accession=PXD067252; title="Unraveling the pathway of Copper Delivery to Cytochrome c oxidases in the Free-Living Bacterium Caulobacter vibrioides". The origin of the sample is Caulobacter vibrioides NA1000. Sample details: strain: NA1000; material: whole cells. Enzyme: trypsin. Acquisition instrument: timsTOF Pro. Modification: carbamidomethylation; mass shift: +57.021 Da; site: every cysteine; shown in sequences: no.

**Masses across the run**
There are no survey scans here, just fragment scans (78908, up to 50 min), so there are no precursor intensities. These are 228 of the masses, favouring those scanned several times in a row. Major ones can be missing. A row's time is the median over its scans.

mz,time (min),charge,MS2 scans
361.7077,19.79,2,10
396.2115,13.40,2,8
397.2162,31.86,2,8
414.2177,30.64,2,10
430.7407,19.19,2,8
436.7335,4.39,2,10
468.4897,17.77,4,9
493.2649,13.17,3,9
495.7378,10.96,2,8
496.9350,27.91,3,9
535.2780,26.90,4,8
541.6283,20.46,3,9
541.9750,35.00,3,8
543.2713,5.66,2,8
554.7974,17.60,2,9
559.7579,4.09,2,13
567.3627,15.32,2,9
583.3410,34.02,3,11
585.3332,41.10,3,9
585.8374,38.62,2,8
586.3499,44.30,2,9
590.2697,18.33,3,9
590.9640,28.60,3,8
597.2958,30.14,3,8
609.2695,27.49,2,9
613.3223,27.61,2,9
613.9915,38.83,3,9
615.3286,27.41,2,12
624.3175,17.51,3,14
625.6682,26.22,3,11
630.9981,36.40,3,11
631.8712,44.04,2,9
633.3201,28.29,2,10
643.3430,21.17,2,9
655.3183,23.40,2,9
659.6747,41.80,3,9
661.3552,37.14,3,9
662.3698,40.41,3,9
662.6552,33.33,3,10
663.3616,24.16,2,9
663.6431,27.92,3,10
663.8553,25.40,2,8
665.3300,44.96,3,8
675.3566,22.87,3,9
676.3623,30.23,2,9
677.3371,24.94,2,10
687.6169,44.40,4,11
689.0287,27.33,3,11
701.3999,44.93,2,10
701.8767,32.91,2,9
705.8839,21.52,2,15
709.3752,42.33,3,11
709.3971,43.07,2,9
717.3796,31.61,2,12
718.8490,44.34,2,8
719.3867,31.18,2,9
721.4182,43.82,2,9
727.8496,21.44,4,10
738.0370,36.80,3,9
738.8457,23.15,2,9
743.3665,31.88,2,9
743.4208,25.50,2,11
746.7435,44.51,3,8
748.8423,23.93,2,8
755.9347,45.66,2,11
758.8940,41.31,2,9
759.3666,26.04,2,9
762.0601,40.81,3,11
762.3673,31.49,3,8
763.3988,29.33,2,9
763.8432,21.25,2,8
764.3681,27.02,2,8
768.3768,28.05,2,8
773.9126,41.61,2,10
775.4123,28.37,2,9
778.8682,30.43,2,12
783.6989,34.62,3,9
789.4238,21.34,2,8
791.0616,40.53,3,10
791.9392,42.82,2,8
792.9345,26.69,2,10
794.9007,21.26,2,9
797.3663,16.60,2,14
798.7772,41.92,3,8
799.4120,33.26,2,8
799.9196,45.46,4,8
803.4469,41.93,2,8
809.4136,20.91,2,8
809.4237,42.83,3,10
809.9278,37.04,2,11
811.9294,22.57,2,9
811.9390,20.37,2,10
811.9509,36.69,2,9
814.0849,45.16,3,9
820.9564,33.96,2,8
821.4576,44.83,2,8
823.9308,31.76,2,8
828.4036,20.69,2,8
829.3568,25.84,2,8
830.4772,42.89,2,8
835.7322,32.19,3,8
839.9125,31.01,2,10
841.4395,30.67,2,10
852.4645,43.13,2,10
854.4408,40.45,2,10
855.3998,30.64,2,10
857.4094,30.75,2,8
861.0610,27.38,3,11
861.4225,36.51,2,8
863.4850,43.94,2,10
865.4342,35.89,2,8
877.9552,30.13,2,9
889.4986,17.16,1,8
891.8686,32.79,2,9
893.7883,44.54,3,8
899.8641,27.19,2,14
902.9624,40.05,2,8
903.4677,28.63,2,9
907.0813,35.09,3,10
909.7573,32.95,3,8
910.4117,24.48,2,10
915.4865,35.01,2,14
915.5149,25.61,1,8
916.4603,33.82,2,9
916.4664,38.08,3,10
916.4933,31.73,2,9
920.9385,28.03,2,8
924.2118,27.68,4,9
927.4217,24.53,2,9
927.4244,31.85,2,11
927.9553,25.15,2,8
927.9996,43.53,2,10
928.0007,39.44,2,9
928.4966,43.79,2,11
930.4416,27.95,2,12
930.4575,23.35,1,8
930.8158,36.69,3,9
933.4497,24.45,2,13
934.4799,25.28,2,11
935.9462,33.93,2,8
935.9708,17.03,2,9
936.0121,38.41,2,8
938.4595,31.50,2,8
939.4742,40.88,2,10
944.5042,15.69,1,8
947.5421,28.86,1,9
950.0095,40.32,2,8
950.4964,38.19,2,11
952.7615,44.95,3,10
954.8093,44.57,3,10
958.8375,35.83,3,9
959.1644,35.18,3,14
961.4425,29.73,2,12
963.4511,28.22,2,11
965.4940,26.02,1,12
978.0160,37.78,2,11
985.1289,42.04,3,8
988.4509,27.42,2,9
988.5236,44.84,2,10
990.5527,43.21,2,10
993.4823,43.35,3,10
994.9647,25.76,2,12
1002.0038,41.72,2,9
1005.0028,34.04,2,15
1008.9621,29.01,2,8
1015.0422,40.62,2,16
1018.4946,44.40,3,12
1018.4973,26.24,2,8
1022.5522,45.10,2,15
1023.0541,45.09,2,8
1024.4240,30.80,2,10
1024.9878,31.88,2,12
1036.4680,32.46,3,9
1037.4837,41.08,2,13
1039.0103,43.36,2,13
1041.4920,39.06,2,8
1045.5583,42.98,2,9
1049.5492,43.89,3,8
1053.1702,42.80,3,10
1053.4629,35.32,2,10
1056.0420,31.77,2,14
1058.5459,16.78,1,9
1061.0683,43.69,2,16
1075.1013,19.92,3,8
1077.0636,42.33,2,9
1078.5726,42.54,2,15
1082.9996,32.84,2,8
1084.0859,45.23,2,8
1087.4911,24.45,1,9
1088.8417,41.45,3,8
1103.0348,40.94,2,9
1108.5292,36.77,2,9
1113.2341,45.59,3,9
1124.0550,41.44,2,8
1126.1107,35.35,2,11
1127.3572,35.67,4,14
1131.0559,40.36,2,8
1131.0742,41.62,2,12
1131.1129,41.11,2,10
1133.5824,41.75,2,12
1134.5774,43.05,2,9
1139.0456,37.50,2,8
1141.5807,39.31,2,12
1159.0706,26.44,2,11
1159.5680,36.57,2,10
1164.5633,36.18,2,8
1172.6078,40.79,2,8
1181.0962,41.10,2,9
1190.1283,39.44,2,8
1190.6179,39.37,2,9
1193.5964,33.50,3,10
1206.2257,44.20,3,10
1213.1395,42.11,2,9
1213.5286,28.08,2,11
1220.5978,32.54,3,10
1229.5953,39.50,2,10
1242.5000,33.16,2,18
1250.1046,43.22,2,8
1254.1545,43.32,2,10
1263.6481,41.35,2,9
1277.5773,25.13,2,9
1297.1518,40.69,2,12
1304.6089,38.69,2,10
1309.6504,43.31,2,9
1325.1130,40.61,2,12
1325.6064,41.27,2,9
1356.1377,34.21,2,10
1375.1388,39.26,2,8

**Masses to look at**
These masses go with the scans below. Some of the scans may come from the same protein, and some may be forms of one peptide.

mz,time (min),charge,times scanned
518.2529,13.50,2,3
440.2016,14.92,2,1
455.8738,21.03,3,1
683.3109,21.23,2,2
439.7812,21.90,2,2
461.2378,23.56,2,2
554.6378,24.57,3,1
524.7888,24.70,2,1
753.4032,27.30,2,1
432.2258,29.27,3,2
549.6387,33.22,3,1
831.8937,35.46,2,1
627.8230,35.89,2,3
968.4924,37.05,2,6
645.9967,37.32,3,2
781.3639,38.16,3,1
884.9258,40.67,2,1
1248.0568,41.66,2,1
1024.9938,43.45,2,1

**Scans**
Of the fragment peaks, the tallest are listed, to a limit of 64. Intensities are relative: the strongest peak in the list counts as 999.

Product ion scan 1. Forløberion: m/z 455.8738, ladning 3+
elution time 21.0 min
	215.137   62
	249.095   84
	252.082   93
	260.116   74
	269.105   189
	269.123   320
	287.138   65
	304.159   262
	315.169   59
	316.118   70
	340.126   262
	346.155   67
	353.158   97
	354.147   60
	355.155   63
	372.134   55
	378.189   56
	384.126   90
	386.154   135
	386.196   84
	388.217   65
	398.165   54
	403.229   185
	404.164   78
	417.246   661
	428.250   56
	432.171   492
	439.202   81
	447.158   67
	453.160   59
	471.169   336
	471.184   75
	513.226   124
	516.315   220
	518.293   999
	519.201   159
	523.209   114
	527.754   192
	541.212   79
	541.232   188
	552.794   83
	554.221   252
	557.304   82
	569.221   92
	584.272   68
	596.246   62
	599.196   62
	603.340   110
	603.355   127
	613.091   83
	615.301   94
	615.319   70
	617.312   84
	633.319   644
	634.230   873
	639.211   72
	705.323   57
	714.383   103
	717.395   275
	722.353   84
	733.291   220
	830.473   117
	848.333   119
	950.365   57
Peaks accounted for:
518.293	y4
634.230	b5
417.246	y3
633.319	y5
432.171	b3
471.169	int MHSD
340.126	int HSD
304.159	y2
733.291	b6
527.754	y9-NH3^2
269.105	int MH
519.201	b4
848.333	b7
714.383	y6-H2O
615.301	y5-H2O
287.138	y2-NH3
215.137	int TI
596.246	b10^2
Putative peptide: YMHSDVDTIER - 99%
Source protein: UvrABC system protein B (uvrB, A0A0H3CCA9)

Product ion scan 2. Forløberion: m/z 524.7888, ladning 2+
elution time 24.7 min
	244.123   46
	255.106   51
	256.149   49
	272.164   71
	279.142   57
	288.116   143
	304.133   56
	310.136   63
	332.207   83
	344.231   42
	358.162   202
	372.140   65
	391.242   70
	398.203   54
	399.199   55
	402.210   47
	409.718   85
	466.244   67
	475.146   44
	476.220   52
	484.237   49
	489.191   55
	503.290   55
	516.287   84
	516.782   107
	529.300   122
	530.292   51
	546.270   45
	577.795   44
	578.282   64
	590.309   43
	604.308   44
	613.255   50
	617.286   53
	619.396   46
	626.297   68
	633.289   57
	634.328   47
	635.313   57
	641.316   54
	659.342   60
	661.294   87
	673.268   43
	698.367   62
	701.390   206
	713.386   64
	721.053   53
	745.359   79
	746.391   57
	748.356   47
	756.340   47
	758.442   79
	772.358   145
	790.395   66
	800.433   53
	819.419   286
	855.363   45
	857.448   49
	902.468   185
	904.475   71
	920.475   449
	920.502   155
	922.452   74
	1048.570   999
Peaks accounted for:
1048.570	precursor
920.475	y8
819.419	y7
358.162	int DLE
902.468	b8
772.358	b7-NH3
529.300	b5
391.242	y3
398.203	b4-H2O
641.316	b6-NH3
256.149	b5-H2O^2
Putative peptide: KTADLEMIK - 99%
Source protein: UvrABC system protein B (uvrB, A0A0H3CCA9)

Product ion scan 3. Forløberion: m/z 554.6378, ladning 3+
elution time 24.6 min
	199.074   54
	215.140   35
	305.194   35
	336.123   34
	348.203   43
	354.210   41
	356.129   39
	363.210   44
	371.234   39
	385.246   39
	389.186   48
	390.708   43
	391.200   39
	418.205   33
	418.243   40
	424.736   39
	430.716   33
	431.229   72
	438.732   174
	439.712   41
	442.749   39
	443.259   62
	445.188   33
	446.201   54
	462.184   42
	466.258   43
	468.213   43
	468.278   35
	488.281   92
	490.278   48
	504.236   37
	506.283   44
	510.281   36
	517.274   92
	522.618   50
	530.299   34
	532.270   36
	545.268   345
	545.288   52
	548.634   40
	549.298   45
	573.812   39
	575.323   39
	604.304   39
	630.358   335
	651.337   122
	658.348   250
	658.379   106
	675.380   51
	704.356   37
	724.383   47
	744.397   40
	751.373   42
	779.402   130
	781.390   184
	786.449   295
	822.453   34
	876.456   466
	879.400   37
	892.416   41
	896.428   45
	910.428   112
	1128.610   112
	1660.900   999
Peaks accounted for:
876.456	y7
545.268	b5
630.358	a6
786.449	b7
658.348	b6
438.732	y7^2
779.402	y6
651.337	y5
488.281	y4
517.274	a5
446.201	b4
506.283	b9^2
548.634	precursor-H2O^3
744.397	b13^2
418.205	a4
Putative peptide: RSDSVIKPQYAIER - 99%
Source protein: Acetolactate synthase (CCNA_02185, A0A0H3CA17)

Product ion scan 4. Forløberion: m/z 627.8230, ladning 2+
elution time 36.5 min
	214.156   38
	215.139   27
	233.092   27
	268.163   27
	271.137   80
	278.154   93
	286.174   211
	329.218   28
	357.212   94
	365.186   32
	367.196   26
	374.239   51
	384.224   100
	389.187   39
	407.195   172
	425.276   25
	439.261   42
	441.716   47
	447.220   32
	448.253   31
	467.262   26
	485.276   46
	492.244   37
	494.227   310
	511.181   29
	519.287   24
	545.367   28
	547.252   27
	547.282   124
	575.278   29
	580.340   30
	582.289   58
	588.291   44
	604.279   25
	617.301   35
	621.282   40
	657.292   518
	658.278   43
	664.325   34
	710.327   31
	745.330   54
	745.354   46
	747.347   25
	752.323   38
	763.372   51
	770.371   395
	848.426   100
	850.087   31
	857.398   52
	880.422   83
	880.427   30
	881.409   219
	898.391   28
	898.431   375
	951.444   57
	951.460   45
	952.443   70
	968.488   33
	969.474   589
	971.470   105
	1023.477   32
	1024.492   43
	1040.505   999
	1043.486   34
Peaks accounted for:
1040.505	y9
969.474	y8
657.292	y5
770.371	y6
898.431	y7
494.227	y4
881.409	y7-NH3
286.174	b3
407.195	y3
384.224	int LAAQ
357.212	b4
278.154	y2
880.422	y7-H2O
952.443	y8-NH3
485.276	b5
951.460	y8-H2O
389.187	y3-H2O
492.244	int QLYS
1023.477	y9-NH3
580.340	b6-H2O
511.181	int YSEM
329.218	a4
215.139	b2
268.163	b3-H2O
467.262	b5-H2O
Putative peptide: TLAAQLYSEMK - 99%
Source protein: UvrABC system protein B (uvrB, A0A0H3CCA9)

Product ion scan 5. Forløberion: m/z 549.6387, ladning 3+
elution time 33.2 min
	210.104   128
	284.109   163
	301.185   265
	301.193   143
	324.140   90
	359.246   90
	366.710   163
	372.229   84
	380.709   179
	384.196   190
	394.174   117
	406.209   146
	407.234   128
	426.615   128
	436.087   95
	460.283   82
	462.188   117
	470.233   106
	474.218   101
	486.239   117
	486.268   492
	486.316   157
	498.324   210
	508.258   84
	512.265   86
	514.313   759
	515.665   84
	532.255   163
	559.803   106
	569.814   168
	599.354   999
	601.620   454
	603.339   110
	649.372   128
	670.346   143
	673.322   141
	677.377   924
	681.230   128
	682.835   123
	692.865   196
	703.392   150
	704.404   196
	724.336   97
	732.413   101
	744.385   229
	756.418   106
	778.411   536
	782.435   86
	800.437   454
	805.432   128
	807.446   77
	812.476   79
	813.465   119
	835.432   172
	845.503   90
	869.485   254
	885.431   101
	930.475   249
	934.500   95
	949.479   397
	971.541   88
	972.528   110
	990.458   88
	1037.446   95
Peaks accounted for:
599.354	y6
677.377	b5
514.313	b4
778.411	b6
486.268	y5
949.479	b9
301.185	y3
869.485	y10
380.709	b6-H2O^2
835.432	b7
486.316	a4
372.229	y4
812.476	y9
807.446	a7
Putative peptide: RPIFYTGGGVINAGPK - 99%
Source protein: Acetolactate synthase (CCNA_02185, A0A0H3CA17)

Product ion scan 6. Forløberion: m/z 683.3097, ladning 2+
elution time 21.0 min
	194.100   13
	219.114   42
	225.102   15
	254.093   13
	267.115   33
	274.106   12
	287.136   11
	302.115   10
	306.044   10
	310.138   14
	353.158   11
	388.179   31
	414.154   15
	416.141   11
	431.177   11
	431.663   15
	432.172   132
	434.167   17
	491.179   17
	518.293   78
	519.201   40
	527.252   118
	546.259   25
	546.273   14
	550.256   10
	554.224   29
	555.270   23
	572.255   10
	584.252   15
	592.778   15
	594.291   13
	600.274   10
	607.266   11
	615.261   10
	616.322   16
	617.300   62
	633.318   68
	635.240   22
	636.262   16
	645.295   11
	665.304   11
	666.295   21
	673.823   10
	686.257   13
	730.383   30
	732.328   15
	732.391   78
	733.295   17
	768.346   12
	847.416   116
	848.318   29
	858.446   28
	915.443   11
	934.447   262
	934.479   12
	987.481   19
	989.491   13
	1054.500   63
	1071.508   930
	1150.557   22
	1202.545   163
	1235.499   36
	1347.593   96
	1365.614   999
The same neutral mass as scan 1, in a different charge state and at about the same time. Recurring here: that scan's b3, b4, b6, b7, y4 and y5.
Peaks accounted for:
1365.614	precursor
1071.508	y9
934.447	y8
1202.545	y10
432.172	b3
527.252	y9-H2O^2
847.416	y7
732.391	y6
518.293	y4
633.318	y5
519.201	b4
267.115	a2
848.318	b7
733.295	b6
414.154	b3-H2O
592.778	y10-H2O^2
287.136	y2-NH3
431.177	int DVDT
Putative peptide: YMHSDVDTIER - 99%
Source protein: UvrABC system protein B (uvrB, A0A0H3CCA9)

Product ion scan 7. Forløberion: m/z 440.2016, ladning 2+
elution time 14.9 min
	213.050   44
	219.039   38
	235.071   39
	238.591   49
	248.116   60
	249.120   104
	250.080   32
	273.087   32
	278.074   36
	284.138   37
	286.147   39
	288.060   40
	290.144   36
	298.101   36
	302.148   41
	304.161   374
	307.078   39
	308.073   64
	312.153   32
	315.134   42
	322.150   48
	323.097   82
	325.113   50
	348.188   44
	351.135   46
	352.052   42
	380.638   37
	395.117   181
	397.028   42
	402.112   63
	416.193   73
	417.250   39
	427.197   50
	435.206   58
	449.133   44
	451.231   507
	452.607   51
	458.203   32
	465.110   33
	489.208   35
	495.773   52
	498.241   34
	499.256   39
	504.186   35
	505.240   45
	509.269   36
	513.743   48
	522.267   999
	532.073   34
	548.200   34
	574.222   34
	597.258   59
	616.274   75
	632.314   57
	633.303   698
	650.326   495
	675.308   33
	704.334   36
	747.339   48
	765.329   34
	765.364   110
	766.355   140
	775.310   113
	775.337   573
Peaks accounted for:
522.267	y4
633.303	y5-NH3
451.231	y3
650.326	y5
304.161	y2
765.364	y6
632.314	y5-H2O
747.339	y6-H2O
505.240	y4-NH3
213.050	b2-NH3
286.147	y2-H2O
Putative peptide: NDQAFER - 99%
Source protein: UvrABC system protein B (uvrB, A0A0H3CCA9)

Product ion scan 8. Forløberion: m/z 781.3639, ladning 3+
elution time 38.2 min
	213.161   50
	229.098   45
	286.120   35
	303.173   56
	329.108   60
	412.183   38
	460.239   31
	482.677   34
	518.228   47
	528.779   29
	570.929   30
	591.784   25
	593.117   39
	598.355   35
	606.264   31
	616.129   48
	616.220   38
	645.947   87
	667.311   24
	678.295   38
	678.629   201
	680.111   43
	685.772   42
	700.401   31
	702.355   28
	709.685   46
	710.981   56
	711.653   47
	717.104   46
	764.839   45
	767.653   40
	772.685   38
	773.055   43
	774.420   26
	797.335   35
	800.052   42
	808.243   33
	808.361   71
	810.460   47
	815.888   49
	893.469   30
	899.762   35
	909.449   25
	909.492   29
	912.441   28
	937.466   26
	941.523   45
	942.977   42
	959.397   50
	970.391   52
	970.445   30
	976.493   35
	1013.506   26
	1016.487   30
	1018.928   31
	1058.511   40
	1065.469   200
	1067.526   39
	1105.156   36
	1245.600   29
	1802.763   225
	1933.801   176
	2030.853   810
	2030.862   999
Peaks accounted for:
2030.862	y18
1802.763	y16
1065.469	y19^2
1933.801	y17
213.161	b2
1067.526	y9
797.335	y7-NH3
286.120	int PMG
591.784	y10^2
667.311	y6
Putative peptide: VLVPMGMSETDDRPFSGDNFK - 90%
Source protein: UvrABC system protein B (uvrB, A0A0H3CCA9)

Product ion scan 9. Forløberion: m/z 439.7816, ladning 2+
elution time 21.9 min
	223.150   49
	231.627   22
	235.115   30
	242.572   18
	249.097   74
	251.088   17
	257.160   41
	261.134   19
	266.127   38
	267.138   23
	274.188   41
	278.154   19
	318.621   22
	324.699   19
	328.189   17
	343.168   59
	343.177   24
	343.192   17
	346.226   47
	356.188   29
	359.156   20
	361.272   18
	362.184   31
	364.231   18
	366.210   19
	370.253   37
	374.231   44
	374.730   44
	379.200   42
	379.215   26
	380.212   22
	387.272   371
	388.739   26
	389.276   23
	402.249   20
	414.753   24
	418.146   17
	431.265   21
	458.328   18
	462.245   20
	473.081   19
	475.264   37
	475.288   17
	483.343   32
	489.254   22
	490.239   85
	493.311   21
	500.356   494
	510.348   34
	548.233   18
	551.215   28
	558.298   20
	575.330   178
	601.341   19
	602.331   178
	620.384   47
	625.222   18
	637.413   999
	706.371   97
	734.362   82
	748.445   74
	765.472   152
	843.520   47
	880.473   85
Peaks accounted for:
637.413	y5
500.356	y4
387.272	y3
765.472	y6
748.445	y6-NH3
620.384	y5-NH3
374.730	y6-NH3^2
274.188	y2
257.160	y2-NH3
266.127	int QH
475.264	b4-NH3
362.184	b3-NH3
431.265	precursor-NH3^2
Putative peptide: LQHILVR - 99%
Source protein: Acetolactate synthase (CCNA_02185, A0A0H3CA17)

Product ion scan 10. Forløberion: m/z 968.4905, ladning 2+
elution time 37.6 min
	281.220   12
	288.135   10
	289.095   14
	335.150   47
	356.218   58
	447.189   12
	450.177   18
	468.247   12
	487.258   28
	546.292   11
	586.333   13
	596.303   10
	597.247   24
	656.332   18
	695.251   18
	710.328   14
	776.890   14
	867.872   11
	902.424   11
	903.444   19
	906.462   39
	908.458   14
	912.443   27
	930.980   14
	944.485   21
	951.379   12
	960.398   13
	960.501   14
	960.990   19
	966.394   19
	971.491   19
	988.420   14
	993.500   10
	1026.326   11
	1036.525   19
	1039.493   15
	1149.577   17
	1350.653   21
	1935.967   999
Peaks accounted for:
1935.967	precursor
356.218	b3
335.150	y2
906.462	y7
487.258	b4
597.247	y4
1350.653	y11
903.444	y15-NH3^2
450.177	y3
1149.577	y9
710.328	y5
586.333	b5
902.424	b8
Putative peptide: ILEMVNSDKPVIFDCR - 99%
Source protein: Acetolactate synthase (CCNA_02185, A0A0H3CA17)

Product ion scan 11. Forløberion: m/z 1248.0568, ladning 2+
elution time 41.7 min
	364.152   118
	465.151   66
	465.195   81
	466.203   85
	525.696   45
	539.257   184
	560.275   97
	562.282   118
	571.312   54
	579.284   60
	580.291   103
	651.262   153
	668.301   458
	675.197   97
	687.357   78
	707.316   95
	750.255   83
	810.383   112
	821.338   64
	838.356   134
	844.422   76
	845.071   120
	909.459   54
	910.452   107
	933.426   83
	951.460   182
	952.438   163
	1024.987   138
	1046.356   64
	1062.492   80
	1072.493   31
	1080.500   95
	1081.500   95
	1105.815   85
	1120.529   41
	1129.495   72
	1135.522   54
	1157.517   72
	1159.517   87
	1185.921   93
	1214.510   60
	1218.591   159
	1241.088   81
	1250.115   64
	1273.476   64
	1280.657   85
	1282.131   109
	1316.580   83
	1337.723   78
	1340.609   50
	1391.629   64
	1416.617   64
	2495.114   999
Peaks accounted for:
2495.114	precursor
668.301	y5
539.257	y4
951.460	b8
651.262	y5-NH3
838.356	b7
364.152	int TFD
560.275	b5-H2O
707.316	b6
1080.500	b9
1081.500	b9 isotope
933.426	b8-H2O
465.195	b4
1062.492	b9-H2O
909.459	y8
Putative peptide: TTFDLEMIETTGSCAGIENYSR - 90%
Source protein: UvrABC system protein B (uvrB, A0A0H3CCA9)

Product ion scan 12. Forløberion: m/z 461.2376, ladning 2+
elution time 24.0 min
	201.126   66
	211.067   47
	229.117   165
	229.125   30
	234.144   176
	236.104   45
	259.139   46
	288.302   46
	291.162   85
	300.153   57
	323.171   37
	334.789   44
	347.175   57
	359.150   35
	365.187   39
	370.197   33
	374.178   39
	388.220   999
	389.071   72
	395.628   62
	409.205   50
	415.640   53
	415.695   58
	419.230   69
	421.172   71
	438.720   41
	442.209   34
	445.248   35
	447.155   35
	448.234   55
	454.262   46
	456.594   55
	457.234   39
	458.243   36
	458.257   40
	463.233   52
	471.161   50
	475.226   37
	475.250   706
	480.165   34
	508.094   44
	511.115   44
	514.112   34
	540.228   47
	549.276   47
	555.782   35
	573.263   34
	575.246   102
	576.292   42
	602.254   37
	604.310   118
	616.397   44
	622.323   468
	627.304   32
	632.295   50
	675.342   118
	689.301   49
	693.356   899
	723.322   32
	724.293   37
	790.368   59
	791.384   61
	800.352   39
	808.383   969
Peaks accounted for:
388.220	y4
808.383	y8
693.356	y7
475.250	y5
622.323	y6
234.144	y2
229.117	b2
675.342	y7-H2O
604.310	y6-H2O
291.162	y3
421.172	int DAFS
201.126	a2
790.368	y8-H2O
300.153	b3
347.175	y7^2
457.234	y5-H2O
229.125	y5-H2O^2
Putative peptide: LDAFSPGSK - 99%
Source protein: Acetolactate synthase (CCNA_02185, A0A0H3CA17)

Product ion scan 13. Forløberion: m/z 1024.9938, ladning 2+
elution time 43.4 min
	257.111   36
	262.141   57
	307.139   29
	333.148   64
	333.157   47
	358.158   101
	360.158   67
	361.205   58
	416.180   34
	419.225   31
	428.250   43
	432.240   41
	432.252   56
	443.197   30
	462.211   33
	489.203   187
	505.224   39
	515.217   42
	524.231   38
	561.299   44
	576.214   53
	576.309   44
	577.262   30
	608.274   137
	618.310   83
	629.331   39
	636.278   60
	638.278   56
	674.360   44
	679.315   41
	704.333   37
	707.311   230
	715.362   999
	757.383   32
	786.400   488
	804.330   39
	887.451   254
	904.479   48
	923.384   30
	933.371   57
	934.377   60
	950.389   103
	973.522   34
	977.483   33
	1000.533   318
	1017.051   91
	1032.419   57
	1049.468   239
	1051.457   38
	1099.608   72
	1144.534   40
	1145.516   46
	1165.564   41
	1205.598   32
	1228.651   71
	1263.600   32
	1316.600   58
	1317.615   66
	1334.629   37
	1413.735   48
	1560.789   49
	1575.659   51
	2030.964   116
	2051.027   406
Peaks accounted for:
715.362	y7
786.400	y8
1000.533	y10
887.451	y9
1049.468	b9
707.311	b6
489.203	b4
608.274	a5
950.389	b8
618.310	y6
1099.608	y11
1228.651	y12
360.158	b3
1317.615	b12-NH3
934.377	b8-NH3 isotope
636.278	b5
361.205	y3
1316.600	b12-H2O
262.141	y2
933.371	b8-NH3
1032.419	b9-NH3
1560.789	y15
1413.735	y14
333.157	int FAN
1145.516	b10-NH3
679.315	a6
432.240	y4
1144.534	b10-H2O
804.330	b7-NH3
1334.629	b12
1263.600	b11
Putative peptide: MDLEFANEVLTAPGEAVDK - 99%
Source protein: UvrABC system protein B (uvrB, A0A0H3CCA9)

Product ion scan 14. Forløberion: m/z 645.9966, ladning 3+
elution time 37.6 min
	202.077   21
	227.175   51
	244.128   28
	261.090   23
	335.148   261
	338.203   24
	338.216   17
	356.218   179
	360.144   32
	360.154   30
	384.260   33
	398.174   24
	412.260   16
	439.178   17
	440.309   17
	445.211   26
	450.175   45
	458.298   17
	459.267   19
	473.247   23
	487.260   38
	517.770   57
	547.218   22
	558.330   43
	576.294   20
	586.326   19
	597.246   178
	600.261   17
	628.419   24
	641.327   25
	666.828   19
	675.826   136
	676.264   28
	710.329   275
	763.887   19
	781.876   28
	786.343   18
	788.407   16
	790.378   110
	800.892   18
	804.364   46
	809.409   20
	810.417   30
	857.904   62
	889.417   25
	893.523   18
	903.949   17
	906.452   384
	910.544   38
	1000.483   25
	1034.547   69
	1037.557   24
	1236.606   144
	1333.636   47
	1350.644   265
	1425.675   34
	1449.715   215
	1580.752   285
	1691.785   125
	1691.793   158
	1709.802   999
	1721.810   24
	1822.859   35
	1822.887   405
Same neutral mass as scan 10, in a different charge state and at about the same time. The peaks in common include that scan's b4, b5, y2, y3, y4, y5, y7 and y11.
Peaks accounted for:
1709.802	y14
1822.887	y15
906.452	y7
1580.752	y13
710.329	y5
1350.644	y11
335.148	y2
1449.715	y12
356.218	b3
597.246	y4
1236.606	y10
675.826	y11^2
1691.785	y14-H2O
1034.547	y8
227.175	b2
1333.636	y11-NH3
450.175	y3
558.330	a5
487.260	b4
781.876	y13-H2O^2
244.128	int DK
445.211	y7-NH3^2
889.417	y7-NH3
338.203	b3-H2O
261.090	int EM
586.326	b5
459.267	a4
666.828	y11-H2O^2
Putative peptide: ILEMVNSDKPVIFDCR - 99%
Source protein: Acetolactate synthase (CCNA_02185, A0A0H3CA17)

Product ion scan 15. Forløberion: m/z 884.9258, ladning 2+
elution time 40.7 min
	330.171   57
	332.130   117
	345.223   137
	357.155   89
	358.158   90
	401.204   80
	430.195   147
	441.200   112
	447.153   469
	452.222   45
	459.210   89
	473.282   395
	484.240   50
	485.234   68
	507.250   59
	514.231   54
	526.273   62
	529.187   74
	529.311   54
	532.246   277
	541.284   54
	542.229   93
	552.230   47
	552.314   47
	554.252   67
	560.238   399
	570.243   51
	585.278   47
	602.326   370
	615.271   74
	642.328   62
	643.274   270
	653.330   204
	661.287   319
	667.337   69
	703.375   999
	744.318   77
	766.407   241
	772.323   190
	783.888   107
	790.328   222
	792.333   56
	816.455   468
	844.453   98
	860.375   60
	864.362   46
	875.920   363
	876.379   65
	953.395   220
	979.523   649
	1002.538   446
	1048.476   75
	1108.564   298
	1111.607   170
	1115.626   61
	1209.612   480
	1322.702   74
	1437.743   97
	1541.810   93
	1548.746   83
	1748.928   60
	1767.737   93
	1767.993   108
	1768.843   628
Peaks accounted for:
703.375	y6
979.523	y8
1768.843	precursor
1209.612	y10
447.153	b4
816.455	y7
560.238	b5
473.282	y4
602.326	y5
875.920	precursor-H2O^2
661.287	b6
1108.564	y9
532.246	a5
643.274	b6-H2O
790.328	b7
953.395	b8
772.323	b7-H2O
345.223	y3
332.130	b3
783.888	y13^2
542.229	b5-H2O
459.210	int EDLT
1548.746	y13-H2O
1048.476	b9-H2O
1322.702	y11
Putative peptide: MAEDLTEYLTEQGIR - 99%
Source protein: UvrABC system protein B (uvrB, A0A0H3CCA9)

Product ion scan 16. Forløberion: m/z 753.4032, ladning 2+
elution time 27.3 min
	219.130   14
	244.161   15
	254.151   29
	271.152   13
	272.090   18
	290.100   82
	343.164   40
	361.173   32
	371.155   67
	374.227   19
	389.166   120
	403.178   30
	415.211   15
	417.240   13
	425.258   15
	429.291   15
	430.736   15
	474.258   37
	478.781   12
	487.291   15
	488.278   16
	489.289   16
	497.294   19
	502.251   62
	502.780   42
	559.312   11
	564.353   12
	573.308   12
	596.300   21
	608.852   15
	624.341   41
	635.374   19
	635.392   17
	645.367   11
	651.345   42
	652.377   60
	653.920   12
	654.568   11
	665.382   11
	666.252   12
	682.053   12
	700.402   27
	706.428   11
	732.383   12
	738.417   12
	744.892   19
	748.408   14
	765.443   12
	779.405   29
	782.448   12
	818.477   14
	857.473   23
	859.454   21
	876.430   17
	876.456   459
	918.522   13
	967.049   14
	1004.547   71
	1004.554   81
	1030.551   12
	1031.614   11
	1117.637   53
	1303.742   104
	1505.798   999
Relative to scan 3, the neutral mass is about 156.10 Da lighter. Shared peaks include that scan's y4, y5, y6 and y7. Shifted by that mass: scan 3's b4 to 290.100 (b3 here), b5 to 389.166 (b4 here), b6 to 502.251 (b5 here).
Peaks accounted for:
1505.798	precursor
876.456	y7
389.166	b4
1303.742	y11
290.100	b3
1004.554	y8
371.155	b4-H2O
502.251	b5
652.377	y11^2
1117.637	y9
502.780	y8^2
651.345	y5
474.258	a5
361.173	a4
779.405	y6
744.892	precursor-NH3^2
272.090	b3-H2O
488.278	y4
608.852	y10^2
417.240	y3
Putative peptide: SDSVIKPQYAIER - 99%
Source protein: Acetolactate synthase (CCNA_02185, A0A0H3CA17)

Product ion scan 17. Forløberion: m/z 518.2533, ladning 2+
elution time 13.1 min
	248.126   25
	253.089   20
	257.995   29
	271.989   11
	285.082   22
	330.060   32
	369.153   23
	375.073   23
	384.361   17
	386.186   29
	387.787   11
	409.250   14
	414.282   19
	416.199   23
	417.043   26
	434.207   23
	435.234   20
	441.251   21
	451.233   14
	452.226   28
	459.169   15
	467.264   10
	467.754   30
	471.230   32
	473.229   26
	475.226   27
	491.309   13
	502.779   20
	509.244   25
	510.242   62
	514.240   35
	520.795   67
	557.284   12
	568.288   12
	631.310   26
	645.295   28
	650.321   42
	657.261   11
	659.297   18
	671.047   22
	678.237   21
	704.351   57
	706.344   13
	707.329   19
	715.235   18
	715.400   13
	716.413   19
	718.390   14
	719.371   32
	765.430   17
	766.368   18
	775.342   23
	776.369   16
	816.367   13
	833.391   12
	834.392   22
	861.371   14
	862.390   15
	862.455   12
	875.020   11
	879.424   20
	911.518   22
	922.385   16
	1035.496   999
Peaks accounted for:
1035.496	precursor
650.321	y5
514.240	b4
386.186	b3
509.244	precursor-H2O^2
369.153	b3-NH3
434.207	y3-NH3
862.390	y7-NH3
451.233	y3
861.371	b7
833.391	a7
Putative peptide: RNDQAFER - 90%
Source protein: UvrABC system protein B (uvrB, A0A0H3CCA9)

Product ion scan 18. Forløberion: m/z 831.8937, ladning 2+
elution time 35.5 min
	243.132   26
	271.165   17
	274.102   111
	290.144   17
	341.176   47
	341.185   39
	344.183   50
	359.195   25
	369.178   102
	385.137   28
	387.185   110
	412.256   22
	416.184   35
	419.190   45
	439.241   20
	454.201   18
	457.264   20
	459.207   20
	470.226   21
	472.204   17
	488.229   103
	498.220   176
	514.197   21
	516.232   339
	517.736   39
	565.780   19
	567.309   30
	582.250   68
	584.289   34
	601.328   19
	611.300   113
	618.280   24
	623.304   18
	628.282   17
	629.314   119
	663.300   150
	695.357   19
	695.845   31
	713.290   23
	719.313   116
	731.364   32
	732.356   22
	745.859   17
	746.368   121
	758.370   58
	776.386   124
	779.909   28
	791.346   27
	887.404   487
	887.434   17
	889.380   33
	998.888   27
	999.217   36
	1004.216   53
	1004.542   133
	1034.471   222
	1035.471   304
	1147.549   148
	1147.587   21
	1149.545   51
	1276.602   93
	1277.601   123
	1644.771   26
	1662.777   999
Peaks accounted for:
1662.777	precursor
887.404	y7
516.232	b5
1034.471	y8
498.220	b5-H2O
1147.549	y9
776.386	b7
1277.601	y10 isotope
629.314	b6
719.313	y5
611.300	b6-H2O
274.102	b3
387.185	b4
369.178	b4-H2O
1276.602	y10
582.250	y4
758.370	b7-H2O
344.183	int TIE
419.190	y3
517.736	y8^2
243.132	int IE
359.195	a4
713.290	int PAHYED
459.207	int DTIE
457.264	int TIEI
695.357	y11^2
290.144	y2
745.859	y12^2
Putative peptide: GDTIEIFPAHYEDR - 99%
Source protein: UvrABC system protein B (uvrB, A0A0H3CCA9)

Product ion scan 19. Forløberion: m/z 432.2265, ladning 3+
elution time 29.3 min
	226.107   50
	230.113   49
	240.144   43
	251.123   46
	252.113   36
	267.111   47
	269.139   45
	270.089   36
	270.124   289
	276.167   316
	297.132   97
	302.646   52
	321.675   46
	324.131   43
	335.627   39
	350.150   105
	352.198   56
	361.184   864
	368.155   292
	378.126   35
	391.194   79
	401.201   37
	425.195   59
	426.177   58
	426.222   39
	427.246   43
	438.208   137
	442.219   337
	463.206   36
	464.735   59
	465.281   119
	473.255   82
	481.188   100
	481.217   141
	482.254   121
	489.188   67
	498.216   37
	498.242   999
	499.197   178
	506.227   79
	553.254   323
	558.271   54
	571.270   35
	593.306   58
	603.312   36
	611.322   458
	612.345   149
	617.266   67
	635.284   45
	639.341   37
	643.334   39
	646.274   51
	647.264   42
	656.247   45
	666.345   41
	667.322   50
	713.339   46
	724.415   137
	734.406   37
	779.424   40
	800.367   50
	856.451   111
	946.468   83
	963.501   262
Peaks accounted for:
498.242	y4
361.184	y3
611.322	y5
553.254	b4-H2O
963.501	y8-NH3
481.217	y4-NH3
724.415	y6
482.254	y8-NH3^2
297.132	b2-H2O
425.195	b3-H2O
593.306	y5-H2O
426.177	b3-NH3
667.322	b5-NH3
324.131	int HGE
666.345	b5-H2O
779.424	b6-H2O
426.222	precursor-H2O^3
571.270	b4
Putative peptide: QWQQLLHGER - 90%
Source protein: Acetolactate synthase (CCNA_02185, A0A0H3CA17)

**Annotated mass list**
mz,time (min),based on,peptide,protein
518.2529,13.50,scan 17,RNDQAFER,uvrB
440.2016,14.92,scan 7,NDQAFER,uvrB
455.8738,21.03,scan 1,YMHSDVDTIER,uvrB
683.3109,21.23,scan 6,YMHSDVDTIER,uvrB
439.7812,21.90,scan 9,LQHILVR,Acetolactate synthase (A0A0H3CA17)
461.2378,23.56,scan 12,LDAFSPGSK,Acetolactate synthase (A0A0H3CA17)
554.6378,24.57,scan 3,RSDSVIKPQYAIER,Acetolactate synthase (A0A0H3CA17)
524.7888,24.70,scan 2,KTADLEMIK,uvrB
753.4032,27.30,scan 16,SDSVIKPQYAIER,Acetolactate synthase (A0A0H3CA17)
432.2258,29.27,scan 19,QWQQLLHGER,Acetolactate synthase (A0A0H3CA17)
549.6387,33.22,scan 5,RPIFYTGGGVINAGPK,Acetolactate synthase (A0A0H3CA17)
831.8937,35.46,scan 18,GDTIEIFPAHYEDR,uvrB
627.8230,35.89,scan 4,TLAAQLYSEMK,uvrB
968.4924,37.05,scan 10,ILEMVNSDKPVIFDCR,Acetolactate synthase (A0A0H3CA17)
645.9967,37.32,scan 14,ILEMVNSDKPVIFDCR,Acetolactate synthase (A0A0H3CA17)
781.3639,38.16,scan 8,VLVPMGMSETDDRPFSGDNFK,uvrB
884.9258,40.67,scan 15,MAEDLTEYLTEQGIR,uvrB
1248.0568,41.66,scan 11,TTFDLEMIETTGSCAGIENYSR,uvrB
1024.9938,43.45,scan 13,MDLEFANEVLTAPGEAVDK,uvrB

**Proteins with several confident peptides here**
- Scans 1, 2, 4, 6, 7, 8, 11, 13, 15, 17 and 18: 10 peptides of UvrABC system protein B (uvrB, A0A0H3CCA9). These scans cover residues 110-120, 225-232, 239-252, 276-284, 332-353, 504-518, 521-531, 653-673 and 708-726 of its 749 residues.
- Scans 3, 5, 9, 10, 12, 14, 16 and 19: 7 peptides of Acetolactate synthase (CCNA_02185, A0A0H3CA17). These scans cover residues 59-65, 223-238, 308-316, 384-397, 501-510 and 546-561 of its 601 residues.